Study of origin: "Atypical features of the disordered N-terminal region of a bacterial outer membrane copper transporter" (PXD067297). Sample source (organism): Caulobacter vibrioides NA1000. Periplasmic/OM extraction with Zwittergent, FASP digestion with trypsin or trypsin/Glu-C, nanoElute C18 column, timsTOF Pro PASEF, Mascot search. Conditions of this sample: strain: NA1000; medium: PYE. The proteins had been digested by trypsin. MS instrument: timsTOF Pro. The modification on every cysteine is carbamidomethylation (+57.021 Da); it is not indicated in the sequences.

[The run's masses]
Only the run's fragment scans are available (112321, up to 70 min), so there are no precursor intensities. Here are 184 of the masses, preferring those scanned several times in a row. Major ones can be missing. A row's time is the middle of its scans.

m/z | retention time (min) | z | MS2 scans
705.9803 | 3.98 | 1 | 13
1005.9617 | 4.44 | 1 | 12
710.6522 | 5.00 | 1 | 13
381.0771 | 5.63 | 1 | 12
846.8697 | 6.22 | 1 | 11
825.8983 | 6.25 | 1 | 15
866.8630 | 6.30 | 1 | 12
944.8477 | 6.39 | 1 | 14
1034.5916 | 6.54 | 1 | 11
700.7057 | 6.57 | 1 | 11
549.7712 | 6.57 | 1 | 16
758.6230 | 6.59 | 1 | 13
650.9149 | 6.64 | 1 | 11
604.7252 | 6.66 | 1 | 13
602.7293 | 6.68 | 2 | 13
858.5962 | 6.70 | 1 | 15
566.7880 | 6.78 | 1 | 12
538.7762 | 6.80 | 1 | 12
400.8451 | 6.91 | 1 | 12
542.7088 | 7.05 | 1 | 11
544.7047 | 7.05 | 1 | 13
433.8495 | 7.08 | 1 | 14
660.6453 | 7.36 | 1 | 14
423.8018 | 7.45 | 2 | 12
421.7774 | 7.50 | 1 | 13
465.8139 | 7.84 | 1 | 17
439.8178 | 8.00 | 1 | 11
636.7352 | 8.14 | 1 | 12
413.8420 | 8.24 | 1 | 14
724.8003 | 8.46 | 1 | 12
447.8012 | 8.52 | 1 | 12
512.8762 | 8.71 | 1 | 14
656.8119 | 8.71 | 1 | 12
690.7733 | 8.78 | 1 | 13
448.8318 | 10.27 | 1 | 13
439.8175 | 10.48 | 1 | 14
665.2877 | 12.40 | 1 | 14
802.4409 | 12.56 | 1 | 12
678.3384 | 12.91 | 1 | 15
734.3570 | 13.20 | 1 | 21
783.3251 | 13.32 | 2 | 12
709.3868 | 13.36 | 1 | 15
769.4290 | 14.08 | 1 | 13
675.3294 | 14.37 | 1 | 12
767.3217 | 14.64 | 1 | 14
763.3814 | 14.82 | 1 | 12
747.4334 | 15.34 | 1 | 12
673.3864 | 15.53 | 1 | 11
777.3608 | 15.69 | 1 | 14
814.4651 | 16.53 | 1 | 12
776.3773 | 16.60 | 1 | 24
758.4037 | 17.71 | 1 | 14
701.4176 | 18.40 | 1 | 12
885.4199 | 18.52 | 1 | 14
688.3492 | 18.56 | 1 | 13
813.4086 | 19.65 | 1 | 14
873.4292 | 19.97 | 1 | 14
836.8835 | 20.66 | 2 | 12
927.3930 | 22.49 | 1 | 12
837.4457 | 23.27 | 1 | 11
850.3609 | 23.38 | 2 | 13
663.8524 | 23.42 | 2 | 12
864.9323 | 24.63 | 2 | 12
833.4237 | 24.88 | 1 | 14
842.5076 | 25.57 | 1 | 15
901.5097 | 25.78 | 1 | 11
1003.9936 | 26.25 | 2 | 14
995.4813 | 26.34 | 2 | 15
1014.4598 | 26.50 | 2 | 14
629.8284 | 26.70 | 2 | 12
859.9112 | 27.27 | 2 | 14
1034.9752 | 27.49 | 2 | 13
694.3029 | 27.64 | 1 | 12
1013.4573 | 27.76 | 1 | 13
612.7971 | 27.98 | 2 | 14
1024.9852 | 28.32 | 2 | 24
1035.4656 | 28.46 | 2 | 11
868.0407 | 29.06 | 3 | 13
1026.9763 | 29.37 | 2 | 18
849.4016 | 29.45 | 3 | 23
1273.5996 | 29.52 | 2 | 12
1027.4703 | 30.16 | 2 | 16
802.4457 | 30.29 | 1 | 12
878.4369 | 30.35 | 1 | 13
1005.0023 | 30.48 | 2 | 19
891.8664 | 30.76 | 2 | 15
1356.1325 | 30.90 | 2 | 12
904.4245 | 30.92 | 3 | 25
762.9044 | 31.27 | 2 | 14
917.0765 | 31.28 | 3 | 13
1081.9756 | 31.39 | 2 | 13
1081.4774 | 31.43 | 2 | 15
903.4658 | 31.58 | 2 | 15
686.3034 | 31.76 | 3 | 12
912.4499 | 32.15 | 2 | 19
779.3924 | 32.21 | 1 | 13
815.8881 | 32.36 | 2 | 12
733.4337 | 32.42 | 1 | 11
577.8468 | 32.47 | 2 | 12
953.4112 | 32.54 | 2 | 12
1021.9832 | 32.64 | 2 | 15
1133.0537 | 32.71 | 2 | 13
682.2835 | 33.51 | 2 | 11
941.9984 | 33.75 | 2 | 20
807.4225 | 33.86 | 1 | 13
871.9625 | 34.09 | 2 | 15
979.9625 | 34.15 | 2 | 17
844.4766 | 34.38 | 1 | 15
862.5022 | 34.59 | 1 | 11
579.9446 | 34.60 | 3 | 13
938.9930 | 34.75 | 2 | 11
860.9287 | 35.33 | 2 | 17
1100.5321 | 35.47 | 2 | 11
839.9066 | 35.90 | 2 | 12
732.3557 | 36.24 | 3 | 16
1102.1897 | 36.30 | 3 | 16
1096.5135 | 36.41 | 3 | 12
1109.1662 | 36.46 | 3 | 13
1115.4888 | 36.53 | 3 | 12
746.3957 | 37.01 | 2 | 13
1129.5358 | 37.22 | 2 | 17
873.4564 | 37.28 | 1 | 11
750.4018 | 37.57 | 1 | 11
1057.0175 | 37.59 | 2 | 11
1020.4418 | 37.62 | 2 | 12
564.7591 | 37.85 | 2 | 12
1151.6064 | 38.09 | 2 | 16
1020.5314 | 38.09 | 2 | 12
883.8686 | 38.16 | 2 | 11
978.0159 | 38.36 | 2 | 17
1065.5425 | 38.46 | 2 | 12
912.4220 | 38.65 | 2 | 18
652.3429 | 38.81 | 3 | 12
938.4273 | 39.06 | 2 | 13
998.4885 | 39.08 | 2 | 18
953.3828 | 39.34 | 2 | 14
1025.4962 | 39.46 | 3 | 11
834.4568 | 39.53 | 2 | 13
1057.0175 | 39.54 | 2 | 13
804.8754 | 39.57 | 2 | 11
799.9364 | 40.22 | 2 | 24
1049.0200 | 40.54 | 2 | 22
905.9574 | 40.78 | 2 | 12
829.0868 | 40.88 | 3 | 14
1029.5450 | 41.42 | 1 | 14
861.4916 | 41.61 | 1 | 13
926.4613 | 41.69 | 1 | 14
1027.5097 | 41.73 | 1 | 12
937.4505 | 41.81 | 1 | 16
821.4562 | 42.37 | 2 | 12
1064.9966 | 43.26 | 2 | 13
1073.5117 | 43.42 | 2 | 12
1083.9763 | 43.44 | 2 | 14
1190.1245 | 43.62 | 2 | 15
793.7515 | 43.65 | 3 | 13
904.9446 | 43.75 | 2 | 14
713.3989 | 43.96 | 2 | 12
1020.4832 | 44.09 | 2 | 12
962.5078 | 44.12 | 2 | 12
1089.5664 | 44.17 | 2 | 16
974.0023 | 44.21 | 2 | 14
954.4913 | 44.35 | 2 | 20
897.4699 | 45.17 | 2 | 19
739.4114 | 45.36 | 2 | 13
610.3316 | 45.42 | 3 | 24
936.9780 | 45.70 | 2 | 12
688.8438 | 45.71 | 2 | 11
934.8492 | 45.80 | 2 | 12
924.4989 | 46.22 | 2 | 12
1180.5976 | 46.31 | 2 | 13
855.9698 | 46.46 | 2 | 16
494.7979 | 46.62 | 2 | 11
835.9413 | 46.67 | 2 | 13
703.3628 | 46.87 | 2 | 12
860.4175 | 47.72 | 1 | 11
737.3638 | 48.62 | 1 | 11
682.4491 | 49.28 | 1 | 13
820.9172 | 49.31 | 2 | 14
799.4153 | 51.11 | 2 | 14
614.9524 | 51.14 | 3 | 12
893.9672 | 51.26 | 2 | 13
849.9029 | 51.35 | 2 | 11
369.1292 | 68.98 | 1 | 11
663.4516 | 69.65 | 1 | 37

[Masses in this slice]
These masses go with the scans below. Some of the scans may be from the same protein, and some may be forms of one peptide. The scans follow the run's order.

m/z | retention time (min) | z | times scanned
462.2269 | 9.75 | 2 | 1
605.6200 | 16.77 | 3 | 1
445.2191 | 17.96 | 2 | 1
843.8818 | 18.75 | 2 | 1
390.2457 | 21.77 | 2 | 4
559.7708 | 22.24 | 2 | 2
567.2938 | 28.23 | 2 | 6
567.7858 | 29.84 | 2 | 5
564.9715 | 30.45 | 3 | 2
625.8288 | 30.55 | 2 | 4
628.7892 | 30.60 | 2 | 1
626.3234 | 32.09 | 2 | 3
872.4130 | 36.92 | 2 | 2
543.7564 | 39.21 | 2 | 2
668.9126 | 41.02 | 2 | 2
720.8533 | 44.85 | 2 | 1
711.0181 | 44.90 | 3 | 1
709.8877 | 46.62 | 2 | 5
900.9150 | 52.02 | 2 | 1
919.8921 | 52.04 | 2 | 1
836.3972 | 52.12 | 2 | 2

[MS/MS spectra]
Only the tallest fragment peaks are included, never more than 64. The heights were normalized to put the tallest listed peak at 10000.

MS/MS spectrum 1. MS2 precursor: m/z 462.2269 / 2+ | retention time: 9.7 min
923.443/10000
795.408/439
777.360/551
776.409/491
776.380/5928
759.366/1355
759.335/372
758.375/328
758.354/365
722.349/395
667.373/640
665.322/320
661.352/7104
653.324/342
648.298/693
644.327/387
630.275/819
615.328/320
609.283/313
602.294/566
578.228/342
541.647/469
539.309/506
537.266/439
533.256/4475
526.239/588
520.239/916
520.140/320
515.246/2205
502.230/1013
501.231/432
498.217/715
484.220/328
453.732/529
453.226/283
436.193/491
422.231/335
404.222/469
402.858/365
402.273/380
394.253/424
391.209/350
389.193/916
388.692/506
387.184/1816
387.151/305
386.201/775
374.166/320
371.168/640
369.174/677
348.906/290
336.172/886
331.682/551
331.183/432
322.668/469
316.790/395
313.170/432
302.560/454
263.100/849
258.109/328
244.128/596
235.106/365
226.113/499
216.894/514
Ions assigned: 235.106 = a2, 244.128 = int(DK), 258.109 = int(EQ), 263.100 = b2, 322.668 = y5-NH3^2, 331.183 = y5^2, 374.166 = b3-NH3, 386.201 = y3-H2O, 387.151 = int(EQE), 387.184 = y3-NH3, 388.692 = y6^2, 453.226 = p-H2O^2, 501.231 = int(DKEQ), 502.230 = b4-H2O, 515.246 = y4-H2O, 520.239 = b4, 533.256 = y4, 644.327 = y5-NH3, 648.298 = b5, 661.352 = y5, 758.375 = y6-H2O, 759.335 = b6-H2O, 776.380 = y6, 923.443 = p
Top candidate: FDKEQEK, 98%

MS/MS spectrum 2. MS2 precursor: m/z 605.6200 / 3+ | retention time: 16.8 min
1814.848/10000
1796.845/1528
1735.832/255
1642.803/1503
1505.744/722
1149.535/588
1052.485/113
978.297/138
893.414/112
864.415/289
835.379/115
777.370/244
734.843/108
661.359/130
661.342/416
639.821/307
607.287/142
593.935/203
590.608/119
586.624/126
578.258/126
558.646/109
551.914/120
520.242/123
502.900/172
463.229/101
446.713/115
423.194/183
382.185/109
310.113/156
Ions assigned: 310.113 = b3, 382.185 = b7^2, 423.194 = b4, 446.713 = b8^2, 520.242 = b9^2, 661.359 = y5, 1052.485 = y8, 1149.535 = y9, 1505.744 = y12, 1642.803 = y13, 1814.848 = p
Top candidate: GDHLDKPEFDKEQEK, 99%

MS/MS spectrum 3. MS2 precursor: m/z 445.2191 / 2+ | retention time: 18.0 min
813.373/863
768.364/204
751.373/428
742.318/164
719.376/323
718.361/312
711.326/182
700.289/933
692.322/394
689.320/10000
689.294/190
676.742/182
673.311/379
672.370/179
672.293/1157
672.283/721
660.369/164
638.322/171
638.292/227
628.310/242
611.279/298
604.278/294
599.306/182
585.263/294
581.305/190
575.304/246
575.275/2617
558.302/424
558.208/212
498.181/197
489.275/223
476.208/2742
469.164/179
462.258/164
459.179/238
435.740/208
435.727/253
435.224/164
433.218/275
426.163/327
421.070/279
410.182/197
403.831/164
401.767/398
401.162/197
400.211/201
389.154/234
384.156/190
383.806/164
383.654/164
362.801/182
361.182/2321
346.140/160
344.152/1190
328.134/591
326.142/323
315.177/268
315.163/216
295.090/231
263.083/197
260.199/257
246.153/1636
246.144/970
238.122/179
Ions assigned: 246.153 = y2, 315.163 = b3, 344.152 = y3-NH3, 361.182 = y3, 401.162 = int(VDDA), 459.179 = y4-NH3, 476.208 = y4, 575.275 = y5, 672.293 = y6-NH3, 689.320 = y6
Top candidate: SINVDDAR, 99%

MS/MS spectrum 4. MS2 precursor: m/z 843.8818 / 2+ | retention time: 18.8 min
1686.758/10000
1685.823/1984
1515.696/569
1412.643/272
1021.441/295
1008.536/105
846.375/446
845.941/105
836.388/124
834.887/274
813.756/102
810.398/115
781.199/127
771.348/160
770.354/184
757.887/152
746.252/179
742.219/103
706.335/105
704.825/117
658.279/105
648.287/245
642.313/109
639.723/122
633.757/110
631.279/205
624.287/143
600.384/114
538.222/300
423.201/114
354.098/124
Ions assigned: 423.201 = b4, 538.222 = b5, 624.287 = y10-NH3^2, 648.287 = y5, 706.335 = b12^2, 770.354 = b13^2, 834.887 = p-H2O^2, 1021.441 = y8, 1686.758 = p
Top candidate: GDHLDKPEFDKEQE, 90%

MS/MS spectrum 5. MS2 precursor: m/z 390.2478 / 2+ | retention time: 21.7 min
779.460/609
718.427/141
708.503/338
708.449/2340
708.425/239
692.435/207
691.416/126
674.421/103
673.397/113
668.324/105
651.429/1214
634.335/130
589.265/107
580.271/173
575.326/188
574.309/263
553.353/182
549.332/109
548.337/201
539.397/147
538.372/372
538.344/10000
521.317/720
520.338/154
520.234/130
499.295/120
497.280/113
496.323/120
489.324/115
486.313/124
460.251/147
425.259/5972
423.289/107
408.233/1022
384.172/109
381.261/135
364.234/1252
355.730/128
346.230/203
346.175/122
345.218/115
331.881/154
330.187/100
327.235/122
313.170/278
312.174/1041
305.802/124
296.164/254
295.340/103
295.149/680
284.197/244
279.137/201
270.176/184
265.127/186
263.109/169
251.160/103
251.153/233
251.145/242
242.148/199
Ions assigned: 242.148 = b3, 284.197 = int(GIL), 295.149 = y2-NH3, 312.174 = y2, 364.234 = int(LLH), 408.233 = y3-NH3, 425.259 = y3, 521.317 = y4-NH3, 538.344 = y4, 651.429 = y5, 691.416 = y6-NH3, 708.449 = y6
Top candidate: AGILLHR, 99%

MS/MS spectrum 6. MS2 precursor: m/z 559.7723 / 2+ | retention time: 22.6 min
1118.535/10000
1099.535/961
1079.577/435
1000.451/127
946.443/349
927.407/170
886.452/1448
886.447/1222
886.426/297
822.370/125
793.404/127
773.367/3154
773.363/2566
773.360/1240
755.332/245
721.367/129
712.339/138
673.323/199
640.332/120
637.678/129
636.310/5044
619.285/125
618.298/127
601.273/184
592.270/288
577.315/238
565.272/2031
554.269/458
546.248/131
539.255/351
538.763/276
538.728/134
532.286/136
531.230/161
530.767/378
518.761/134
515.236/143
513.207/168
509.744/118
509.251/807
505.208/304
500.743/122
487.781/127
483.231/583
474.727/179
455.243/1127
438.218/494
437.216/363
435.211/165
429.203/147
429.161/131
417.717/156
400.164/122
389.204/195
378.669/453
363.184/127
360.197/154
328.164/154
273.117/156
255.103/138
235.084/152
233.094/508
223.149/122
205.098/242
Ions assigned: 205.098 = a2, 233.094 = b2, 273.117 = y2-NH3, 328.164 = b3-H2O, 378.669 = y6-NH3^2, 435.211 = y7-NH3^2, 437.216 = y3, 455.243 = a4, 483.231 = b4, 500.743 = y8-NH3^2, 509.251 = y8^2, 554.269 = b5, 565.272 = y4, 618.298 = y5-H2O, 619.285 = y5-NH3, 636.310 = y5, 773.367 = y6, 886.452 = y7, 927.407 = b8-NH3, 1000.451 = y8-NH3, 1118.535 = p
Top candidate: TMLHAQFDR, 99%

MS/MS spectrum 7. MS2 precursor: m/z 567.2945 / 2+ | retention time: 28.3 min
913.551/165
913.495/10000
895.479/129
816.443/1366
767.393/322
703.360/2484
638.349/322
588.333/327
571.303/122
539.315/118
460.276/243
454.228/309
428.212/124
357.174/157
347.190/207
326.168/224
Ions assigned: 326.168 = int(PID), 347.190 = y3, 357.174 = int(IDQ), 428.212 = int(DQLA), 454.228 = int(PIDQ), 460.276 = y4, 571.303 = y5-NH3, 588.333 = y5, 638.349 = int(PIDQLA), 703.360 = y6, 816.443 = y7, 895.479 = y8-H2O, 913.495 = y8
Top candidate: GYPIDQLAEK, 99%

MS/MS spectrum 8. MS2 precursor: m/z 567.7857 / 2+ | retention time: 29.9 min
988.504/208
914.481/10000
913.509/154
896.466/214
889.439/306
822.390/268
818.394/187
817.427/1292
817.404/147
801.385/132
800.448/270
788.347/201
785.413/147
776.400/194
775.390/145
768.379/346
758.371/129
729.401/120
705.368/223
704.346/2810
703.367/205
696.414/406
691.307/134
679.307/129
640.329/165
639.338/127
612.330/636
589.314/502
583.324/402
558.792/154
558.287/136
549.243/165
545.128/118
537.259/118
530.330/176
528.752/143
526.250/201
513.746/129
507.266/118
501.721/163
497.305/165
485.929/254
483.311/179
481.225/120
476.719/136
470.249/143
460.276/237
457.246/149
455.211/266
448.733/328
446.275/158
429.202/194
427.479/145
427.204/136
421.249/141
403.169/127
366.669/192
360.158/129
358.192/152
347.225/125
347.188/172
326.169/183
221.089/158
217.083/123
Relative to scan 7, this peptide measures about 0.98 Da heavier. The peaks in common include scan 7's y3 and y4. Shifted by that mass: that scan's y5 to 589.314, y6 to 704.346, y7 to 817.427, y8 to 914.481.
Ions assigned: 221.089 = b2, 326.169 = int(PID), 347.188 = y3, 448.733 = y8-H2O^2, 455.211 = int(PIDQ[Deamidated]), 460.276 = y4, 558.792 = p-H2O^2, 589.314 = y5, 704.346 = y6, 817.427 = y7, 896.466 = y8-H2O, 914.481 = y8
Top candidate: GYPIDQ[Deamidated]LAEK, 99%

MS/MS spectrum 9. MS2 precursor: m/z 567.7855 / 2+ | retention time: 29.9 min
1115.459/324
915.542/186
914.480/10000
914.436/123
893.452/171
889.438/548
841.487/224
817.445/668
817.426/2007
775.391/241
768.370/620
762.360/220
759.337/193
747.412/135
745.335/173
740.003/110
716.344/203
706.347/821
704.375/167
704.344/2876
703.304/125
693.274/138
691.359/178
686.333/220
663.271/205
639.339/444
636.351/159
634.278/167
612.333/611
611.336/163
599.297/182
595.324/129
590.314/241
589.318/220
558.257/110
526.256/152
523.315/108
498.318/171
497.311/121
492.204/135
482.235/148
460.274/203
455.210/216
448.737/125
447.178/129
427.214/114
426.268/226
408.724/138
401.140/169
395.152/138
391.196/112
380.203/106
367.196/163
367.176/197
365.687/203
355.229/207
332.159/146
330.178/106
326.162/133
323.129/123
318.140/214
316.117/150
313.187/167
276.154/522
The same precursor as scan 8 and at about the same time. The peaks in common include that scan's y4, y5, y6, y7 and y8.
Ions assigned: 276.154 = y2, 318.140 = b3, 448.737 = y8-H2O^2, 455.210 = int(PIDQ[Deamidated]), 460.274 = y4, 589.318 = y5, 686.333 = y6-H2O, 704.344 = y6, 817.426 = y7, 914.480 = y8
Top candidate: GYPIDQ[Deamidated]LAEK, 99%

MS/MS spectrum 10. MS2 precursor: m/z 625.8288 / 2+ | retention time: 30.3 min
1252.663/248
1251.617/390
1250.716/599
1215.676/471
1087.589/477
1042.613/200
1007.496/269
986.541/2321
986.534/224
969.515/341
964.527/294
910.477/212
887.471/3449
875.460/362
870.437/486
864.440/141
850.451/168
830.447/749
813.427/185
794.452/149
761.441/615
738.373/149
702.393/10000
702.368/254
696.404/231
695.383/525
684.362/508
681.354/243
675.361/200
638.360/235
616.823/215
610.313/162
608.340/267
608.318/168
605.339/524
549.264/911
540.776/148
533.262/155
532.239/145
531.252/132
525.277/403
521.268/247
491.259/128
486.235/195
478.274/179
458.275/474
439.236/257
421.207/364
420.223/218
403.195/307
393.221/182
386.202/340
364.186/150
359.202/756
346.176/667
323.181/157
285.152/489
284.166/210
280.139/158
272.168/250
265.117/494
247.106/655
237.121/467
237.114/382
Ions assigned: 237.121 = a2, 247.106 = b2-H2O, 265.117 = b2, 272.168 = y2, 346.176 = b3-H2O, 359.202 = y3, 364.186 = b3, 386.202 = int(TVGQ), 403.195 = b4-H2O, 421.207 = b4, 458.275 = y4, 521.268 = a5, 531.252 = b5-H2O, 532.239 = b5-NH3, 549.264 = b5, 605.339 = y5, 616.823 = p-H2O^2, 702.393 = y6, 813.427 = y7-NH3, 830.447 = y7, 870.437 = y8-NH3, 887.471 = y8, 969.515 = y9-NH3, 986.541 = y9, 1087.589 = y10
Top candidate: YTVGQPFVSPR, 99%

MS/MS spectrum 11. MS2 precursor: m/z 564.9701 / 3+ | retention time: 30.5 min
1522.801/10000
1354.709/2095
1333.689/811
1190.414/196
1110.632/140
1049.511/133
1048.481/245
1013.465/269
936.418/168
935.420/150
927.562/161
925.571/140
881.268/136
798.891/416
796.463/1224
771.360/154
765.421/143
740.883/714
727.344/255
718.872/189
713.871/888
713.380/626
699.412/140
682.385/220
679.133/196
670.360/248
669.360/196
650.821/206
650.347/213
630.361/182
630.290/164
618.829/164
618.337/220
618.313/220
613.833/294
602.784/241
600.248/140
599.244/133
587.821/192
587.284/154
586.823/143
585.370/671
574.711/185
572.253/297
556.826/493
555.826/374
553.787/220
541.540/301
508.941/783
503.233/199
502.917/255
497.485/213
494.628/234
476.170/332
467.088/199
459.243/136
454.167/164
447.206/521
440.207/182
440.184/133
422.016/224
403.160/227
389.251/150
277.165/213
Ions assigned: 389.251 = y3, 555.826 = y9^2, 585.370 = y5, 599.244 = int(PAEDW), 682.385 = y6-NH3, 699.412 = y6, 713.380 = y12^2, 727.344 = int(PAEDWK), 796.463 = y7, 1110.632 = y9, 1354.709 = y11, 1522.801 = y13
Top candidate: AVPAEDWKPNPVLTR, 99%

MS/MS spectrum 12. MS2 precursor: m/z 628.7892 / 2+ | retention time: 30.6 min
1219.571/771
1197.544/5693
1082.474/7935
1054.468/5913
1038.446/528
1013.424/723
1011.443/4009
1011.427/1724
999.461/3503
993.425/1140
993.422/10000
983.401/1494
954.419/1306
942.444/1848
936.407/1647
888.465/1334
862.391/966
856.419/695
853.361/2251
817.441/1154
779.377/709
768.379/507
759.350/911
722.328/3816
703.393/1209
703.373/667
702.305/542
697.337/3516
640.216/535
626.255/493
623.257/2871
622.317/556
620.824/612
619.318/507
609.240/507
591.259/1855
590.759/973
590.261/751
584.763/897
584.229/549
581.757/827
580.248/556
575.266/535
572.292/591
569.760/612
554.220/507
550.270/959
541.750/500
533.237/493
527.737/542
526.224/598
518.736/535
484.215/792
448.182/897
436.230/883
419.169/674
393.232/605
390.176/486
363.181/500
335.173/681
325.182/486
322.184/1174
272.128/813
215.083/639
Ions assigned: 541.750 = b11^2, 623.257 = b6, 722.328 = b7, 853.361 = b8, 936.407 = b9-H2O, 954.419 = b9, 993.425 = b10-H2O, 1011.443 = b10, 1082.474 = b11
Top candidate: DAHPMAVMTGAVG, 99%

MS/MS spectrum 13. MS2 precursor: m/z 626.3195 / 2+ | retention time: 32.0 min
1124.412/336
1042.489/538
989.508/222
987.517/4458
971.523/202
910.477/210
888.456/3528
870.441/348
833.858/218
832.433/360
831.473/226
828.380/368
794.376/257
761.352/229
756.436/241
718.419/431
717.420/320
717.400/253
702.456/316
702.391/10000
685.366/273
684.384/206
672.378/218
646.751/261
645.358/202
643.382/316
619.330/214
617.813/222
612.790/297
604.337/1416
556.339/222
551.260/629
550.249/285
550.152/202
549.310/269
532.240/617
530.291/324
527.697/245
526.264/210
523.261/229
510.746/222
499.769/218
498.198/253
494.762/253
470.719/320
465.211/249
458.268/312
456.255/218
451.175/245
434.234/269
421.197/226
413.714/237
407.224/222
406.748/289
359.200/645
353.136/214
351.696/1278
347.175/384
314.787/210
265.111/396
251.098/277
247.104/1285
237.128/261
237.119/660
Compared with scan 10, this peptide measures about 0.98 Da heavier. Recurring here: scan 10's y3, y4 and y6. Moved by the same mass: scan 10's b5 to 550.249, y8 to 888.456, y9 to 987.517.
Ions assigned: 237.119 = a2, 247.104 = b2-H2O, 351.696 = y6^2, 359.200 = y3, 407.224 = y7-H2O^2, 458.268 = y4, 532.240 = b5-H2O, 550.249 = b5, 617.813 = p-NH3^2, 684.384 = y6-H2O, 685.366 = y6-NH3, 702.391 = y6, 794.376 = b7, 870.441 = y8-H2O, 888.456 = y8, 987.517 = y9
Top candidate: YTVGQ[Deamidated]PFVSPR, 99%

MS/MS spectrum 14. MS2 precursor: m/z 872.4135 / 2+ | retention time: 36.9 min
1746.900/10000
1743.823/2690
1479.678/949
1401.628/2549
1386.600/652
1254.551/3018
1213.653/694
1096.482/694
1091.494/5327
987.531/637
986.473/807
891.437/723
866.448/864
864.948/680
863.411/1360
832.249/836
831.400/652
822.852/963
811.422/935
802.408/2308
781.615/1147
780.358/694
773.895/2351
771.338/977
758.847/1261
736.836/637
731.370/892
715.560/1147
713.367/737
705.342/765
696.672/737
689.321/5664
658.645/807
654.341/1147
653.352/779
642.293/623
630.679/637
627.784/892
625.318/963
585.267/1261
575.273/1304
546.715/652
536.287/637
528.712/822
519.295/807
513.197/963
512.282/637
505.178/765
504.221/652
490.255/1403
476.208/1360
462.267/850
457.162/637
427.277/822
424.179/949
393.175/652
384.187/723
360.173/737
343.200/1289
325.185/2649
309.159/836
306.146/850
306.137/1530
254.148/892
Against scan 3, this peptide measures about 854.39 Da heavier. Recurring here: scan 3's y4, y5 and y6.
Ions assigned: 254.148 = b3-H2O, 306.146 = int(SAF), 325.185 = b4-H2O, 343.200 = b4, 476.208 = y4, 513.197 = int(FYSD), 575.273 = y5, 627.784 = y11^2, 689.321 = y6, 736.836 = y13^2, 771.338 = y14-H2O^2, 780.358 = y14^2, 802.408 = y7, 863.411 = p-H2O^2, 986.473 = y9-H2O, 1091.494 = y10, 1254.551 = y11, 1401.628 = y12, 1743.823 = p
Top candidate: ALSAFYSDSINVDDAR, 99%

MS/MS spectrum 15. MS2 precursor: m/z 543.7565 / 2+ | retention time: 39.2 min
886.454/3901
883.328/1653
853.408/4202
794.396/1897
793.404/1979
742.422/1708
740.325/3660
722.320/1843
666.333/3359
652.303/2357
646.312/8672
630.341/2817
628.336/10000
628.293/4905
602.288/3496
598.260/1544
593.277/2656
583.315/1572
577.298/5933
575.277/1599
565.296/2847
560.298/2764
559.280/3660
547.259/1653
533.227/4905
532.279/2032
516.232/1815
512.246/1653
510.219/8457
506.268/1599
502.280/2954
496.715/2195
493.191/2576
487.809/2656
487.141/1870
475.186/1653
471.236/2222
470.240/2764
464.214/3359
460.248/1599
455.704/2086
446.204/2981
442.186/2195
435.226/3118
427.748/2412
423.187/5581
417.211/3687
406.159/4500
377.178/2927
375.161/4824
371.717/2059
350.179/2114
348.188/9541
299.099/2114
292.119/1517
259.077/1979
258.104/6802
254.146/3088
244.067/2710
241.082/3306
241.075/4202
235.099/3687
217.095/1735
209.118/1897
Ions assigned: 217.095 = b2-H2O, 258.104 = y2-H2O, 348.188 = b3, 406.159 = y3-NH3, 417.211 = b4-H2O, 423.187 = y3, 435.226 = b4, 493.191 = y4-NH3, 506.268 = b5, 510.219 = y4, 559.280 = b6-H2O, 577.298 = b6, 646.312 = b7-H2O, 652.303 = y6
Top candidate: SFISAASFQE, 98%

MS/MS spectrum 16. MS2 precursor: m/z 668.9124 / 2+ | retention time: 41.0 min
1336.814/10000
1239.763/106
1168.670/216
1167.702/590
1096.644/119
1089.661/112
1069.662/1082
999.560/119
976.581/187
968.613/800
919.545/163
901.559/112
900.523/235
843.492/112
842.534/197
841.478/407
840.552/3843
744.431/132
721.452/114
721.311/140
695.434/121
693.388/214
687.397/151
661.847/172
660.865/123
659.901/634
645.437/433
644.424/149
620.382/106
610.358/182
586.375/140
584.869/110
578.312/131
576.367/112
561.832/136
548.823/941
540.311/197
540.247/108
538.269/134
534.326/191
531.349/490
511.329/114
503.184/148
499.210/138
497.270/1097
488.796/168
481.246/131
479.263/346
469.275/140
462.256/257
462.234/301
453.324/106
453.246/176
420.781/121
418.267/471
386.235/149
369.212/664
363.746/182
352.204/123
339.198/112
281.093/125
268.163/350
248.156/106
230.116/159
Ions assigned: 248.156 = y2, 268.163 = b3, 363.746 = y7-NH3^2, 369.212 = b4, 418.267 = y4, 420.781 = y8^2, 469.275 = a5, 479.263 = b5-H2O, 497.270 = b5, 531.349 = y5, 584.869 = y11^2, 620.382 = y12^2, 644.424 = y6, 659.901 = p-H2O^2, 693.388 = b7, 840.552 = y8, 901.559 = b9-H2O, 919.545 = b9, 968.613 = y9, 976.581 = b10, 1069.662 = y10, 1089.661 = b11, 1239.763 = y12, 1336.814 = p
Top candidate: PAVTQPVLLGITK, 99%

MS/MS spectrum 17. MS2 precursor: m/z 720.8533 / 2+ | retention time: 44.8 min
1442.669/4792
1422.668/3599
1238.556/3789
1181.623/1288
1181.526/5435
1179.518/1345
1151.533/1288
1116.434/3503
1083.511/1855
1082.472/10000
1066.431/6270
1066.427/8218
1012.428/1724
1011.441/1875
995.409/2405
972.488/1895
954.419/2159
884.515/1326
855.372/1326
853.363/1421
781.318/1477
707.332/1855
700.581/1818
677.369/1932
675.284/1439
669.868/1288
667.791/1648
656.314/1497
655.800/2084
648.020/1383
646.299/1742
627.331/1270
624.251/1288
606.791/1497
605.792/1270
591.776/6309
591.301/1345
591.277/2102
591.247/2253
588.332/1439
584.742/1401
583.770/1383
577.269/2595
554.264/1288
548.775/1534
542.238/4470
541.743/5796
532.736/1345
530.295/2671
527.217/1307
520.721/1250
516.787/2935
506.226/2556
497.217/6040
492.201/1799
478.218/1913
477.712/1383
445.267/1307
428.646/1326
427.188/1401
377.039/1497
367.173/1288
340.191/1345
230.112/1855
Ions assigned: 230.112 = int(TGA), 427.188 = b8^2, 477.712 = b9^2, 497.217 = b10-H2O^2, 506.226 = b10^2, 532.736 = b11-H2O^2, 541.743 = b11^2, 588.332 = y7, 591.277 = b12^2, 646.299 = b14-H2O^2, 853.363 = b8, 954.419 = b9, 1011.441 = b10, 1082.472 = b11, 1181.526 = b12, 1238.556 = b13
Top candidate: DAHPMAVMTGAVGAL, 45%; else something else, 55%

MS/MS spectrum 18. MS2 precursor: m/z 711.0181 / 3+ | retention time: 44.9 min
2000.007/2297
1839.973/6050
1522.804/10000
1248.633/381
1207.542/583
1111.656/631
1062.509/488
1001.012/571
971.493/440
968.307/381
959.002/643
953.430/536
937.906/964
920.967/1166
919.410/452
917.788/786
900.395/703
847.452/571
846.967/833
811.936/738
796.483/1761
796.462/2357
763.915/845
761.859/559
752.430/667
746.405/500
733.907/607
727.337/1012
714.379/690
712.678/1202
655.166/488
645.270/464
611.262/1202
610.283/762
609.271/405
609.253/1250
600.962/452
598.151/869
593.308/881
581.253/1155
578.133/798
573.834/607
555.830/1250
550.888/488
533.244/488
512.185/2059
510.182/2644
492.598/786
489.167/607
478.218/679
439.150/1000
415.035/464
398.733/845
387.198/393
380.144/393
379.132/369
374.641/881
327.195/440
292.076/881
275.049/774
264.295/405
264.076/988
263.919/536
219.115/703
Relative to scan 11, this peptide measures about 438.14 Da heavier. The peaks in common include scan 11's y7, y9^2 and y13.
Ions assigned: 219.115 = int(FA), 292.076 = b2, 398.733 = y7^2, 439.150 = b3, 510.182 = b4, 555.830 = y9^2, 581.253 = a5, 609.253 = b5, 727.337 = int(PAEDWK), 796.462 = y7, 846.967 = y15^2, 1522.804 = y13, 1839.973 = y16, 2000.007 = y17
Top candidate: MCFAVPAEDWKPNPVLTR, 90%

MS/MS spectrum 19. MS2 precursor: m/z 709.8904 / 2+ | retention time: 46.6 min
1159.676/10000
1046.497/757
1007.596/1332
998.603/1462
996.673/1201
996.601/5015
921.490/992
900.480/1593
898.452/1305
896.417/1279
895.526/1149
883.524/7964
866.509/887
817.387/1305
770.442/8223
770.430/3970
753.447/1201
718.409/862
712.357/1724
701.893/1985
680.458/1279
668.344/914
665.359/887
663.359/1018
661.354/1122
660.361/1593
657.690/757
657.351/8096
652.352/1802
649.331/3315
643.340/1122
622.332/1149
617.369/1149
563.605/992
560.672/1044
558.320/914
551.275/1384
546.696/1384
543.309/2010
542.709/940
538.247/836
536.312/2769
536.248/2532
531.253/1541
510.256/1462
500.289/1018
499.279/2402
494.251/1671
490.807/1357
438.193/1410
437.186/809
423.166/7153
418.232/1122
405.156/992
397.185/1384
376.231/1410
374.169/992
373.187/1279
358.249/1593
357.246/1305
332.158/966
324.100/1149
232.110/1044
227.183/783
Ions assigned: 232.110 = a2, 324.100 = int(CY), 357.246 = y3, 405.156 = b3-H2O, 423.166 = b3, 536.248 = b4, 543.309 = y5, 649.331 = b5, 657.351 = y6, 660.361 = y11^2, 770.442 = y7, 883.524 = y8, 996.601 = y9, 1159.676 = y10
Top candidate: VCYLLLNGELPK, 99%

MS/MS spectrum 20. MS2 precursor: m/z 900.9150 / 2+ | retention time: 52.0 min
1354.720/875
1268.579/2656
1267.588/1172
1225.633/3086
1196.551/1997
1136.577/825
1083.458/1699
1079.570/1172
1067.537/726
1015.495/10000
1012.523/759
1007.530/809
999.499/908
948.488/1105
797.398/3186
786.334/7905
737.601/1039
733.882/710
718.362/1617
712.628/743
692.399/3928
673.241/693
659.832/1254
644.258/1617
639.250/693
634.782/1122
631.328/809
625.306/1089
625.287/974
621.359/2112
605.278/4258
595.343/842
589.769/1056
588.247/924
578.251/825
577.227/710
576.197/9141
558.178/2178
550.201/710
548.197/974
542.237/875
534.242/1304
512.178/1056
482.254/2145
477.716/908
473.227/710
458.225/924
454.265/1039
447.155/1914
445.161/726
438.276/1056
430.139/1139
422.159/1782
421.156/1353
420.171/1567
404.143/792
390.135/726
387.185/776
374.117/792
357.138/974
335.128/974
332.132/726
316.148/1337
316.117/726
Ions assigned: 316.117 = b3, 316.148 = int(LSD), 387.185 = int(ALSD), 421.156 = y4, 447.155 = b4, 534.242 = y5, 576.197 = b5, 595.343 = int(PAEIAL), 605.278 = y6, 621.359 = int(PLPAEI), 718.362 = y7, 786.334 = b7, 1015.495 = y10, 1083.458 = b10, 1196.551 = b11, 1225.633 = y12, 1267.588 = b12
Top candidate: EDAMEPLPAEIALSDAE, 99%

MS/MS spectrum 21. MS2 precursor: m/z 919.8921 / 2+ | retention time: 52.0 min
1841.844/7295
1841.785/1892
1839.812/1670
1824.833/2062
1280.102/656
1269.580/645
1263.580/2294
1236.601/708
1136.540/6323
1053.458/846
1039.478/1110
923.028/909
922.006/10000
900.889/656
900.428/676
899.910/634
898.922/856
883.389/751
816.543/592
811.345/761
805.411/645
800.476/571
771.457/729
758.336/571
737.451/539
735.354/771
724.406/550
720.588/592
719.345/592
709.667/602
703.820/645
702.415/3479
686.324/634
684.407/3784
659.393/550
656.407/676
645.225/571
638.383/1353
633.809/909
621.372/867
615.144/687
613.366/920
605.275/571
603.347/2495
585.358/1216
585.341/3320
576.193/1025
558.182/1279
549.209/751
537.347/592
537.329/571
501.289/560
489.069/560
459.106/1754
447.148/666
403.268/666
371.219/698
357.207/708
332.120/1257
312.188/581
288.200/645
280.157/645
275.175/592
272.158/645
Ions assigned: 447.148 = b4, 558.182 = b5-H2O, 576.193 = b5, 605.275 = y6, 883.389 = b8, 1053.458 = y10, 1263.580 = y12
Top candidate: EDAMEPLPAEIALSDAE plus a potassium ion in place of a proton (+37.956 Da), site not determined, 40%; else something else, 60%

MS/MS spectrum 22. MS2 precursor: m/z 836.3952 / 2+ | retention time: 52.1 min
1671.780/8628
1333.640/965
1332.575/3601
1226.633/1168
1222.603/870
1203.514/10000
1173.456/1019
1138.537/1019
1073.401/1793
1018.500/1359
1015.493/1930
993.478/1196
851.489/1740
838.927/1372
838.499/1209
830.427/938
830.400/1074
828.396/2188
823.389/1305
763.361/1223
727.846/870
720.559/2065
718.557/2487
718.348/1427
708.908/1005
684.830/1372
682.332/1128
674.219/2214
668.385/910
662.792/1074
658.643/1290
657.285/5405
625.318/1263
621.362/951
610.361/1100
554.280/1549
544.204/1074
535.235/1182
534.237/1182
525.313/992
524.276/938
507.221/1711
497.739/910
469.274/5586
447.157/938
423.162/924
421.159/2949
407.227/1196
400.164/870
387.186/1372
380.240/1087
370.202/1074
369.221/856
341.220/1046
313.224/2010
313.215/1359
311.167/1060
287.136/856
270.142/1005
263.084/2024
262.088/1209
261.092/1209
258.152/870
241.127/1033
Relative to scan 20, this peptide measures about 129.04 Da lighter. Recurring here: scan 20's y4, y5, y7 and y10. Shifted by that mass: that scan's b5 to 447.157 (b4 here), b7 to 657.285 (b6 here), b12 to 1138.537 (b11 here).
Ions assigned: 421.159 = y4, 447.157 = b4, 534.237 = y5, 544.204 = b5, 657.285 = b6, 718.348 = y7, 1015.493 = y10, 1138.537 = b11
Top candidate: DAMEPLPAEIALSDAE, 80%; else something else, 20%

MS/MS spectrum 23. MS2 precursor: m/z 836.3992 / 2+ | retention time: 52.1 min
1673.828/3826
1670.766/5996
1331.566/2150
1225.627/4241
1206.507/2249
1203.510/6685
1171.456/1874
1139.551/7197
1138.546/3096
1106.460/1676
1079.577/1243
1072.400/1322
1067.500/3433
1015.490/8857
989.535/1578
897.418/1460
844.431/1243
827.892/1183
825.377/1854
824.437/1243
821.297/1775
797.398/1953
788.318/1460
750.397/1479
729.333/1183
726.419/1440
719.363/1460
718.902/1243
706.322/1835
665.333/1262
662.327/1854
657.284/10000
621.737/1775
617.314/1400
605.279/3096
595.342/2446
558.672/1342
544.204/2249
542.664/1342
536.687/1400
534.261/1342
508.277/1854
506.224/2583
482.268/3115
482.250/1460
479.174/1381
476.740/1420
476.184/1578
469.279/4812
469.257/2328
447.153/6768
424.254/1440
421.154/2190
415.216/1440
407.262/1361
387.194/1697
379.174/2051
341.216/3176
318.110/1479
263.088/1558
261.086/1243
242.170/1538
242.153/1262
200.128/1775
Relative to scan 20, the neutral mass is about 129.03 Da lighter. Shared peaks include scan 20's y4, y6, y10 and y12. Moved by the same mass: that scan's b11 to 1067.500 (b10 here), b12 to 1138.546 (b11 here).
Ions assigned: 318.110 = b3, 421.154 = y4, 447.153 = b4, 508.277 = int(PLPAE), 544.204 = b5, 595.342 = int(PAEIAL), 605.279 = y6, 657.284 = b6, 825.377 = b8, 1015.490 = y10, 1067.500 = b10, 1138.546 = b11, 1225.627 = y12
Top candidate: DAMEPLPAEIALSDAE, 90%

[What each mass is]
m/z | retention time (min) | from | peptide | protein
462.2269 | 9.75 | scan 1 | FDKEQEK | rpoC
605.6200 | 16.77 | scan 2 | GDHLDKPEFDKEQEK | rpoC
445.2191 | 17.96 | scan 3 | SINVDDAR | Citrate synthase (A0A0H3C985)
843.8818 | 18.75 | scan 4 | GDHLDKPEFDKEQE | rpoC
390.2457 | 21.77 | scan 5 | AGILLHR | Citrate synthase (A0A0H3C985)
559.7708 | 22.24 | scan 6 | TMLHAQFDR | Citrate synthase (A0A0H3C985)
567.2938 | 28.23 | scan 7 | GYPIDQLAEK | Citrate synthase (A0A0H3C985)
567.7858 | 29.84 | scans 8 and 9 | GYPIDQ[Deamidated]LAEK | Citrate synthase (A0A0H3C985)
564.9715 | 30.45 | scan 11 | AVPAEDWKPNPVLTR | Citrate synthase (A0A0H3C985)
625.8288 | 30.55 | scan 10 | YTVGQPFVSPR | Citrate synthase (A0A0H3C985)
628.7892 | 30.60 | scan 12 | DAHPMAVMTGAVG | Citrate synthase (A0A0H3C985)
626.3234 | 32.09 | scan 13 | YTVGQ[Deamidated]PFVSPR | Citrate synthase (A0A0H3C985)
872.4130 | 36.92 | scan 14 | ALSAFYSDSINVDDAR | Citrate synthase (A0A0H3C985)
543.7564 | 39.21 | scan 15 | SFISAASFQE | rpoC
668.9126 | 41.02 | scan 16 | PAVTQPVLLGITK | rpoC
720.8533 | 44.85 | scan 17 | DAHPMAVMTGAVGAL (only a guess) | Citrate synthase (A0A0H3C985), if the peptide is right
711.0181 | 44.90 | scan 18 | MCFAVPAEDWKPNPVLTR | Citrate synthase (A0A0H3C985)
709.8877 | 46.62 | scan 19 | VCYLLLNGELPK | Citrate synthase (A0A0H3C985)
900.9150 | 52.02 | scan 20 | EDAMEPLPAEIALSDAE | rpoC
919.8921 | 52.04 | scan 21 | EDAMEPLPAEIALSDAE and a potassium ion in place of a proton (+37.956 Da), position not fixed by the fragments (only a guess) | rpoC, if the peptide is right
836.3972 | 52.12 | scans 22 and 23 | DAMEPLPAEIALSDAE | rpoC

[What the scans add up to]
- Scans 1, 2, 4, 15, 16, 20 and 23: 7 peptides of DNA-directed RNA polymerase subunit beta' (rpoC, Q9AAU1). These scans cover residues 1273-1287, 1295-1307, 1314-1323 and 1380-1396 of its 1396 residues. Scans 21 and 22 may belong here too.
- Scans 3, 5, 6, 7, 8, 9, 10, 11, 12, 13, 14, 18 and 19: 10 peptides of Citrate synthase (CCNA_01983, A0A0H3C985). These scans cover residues 63-79, 85-96, 111-119, 127-155, 178-188 and 200-217 of its 426 residues. Scan 17 may belong here too.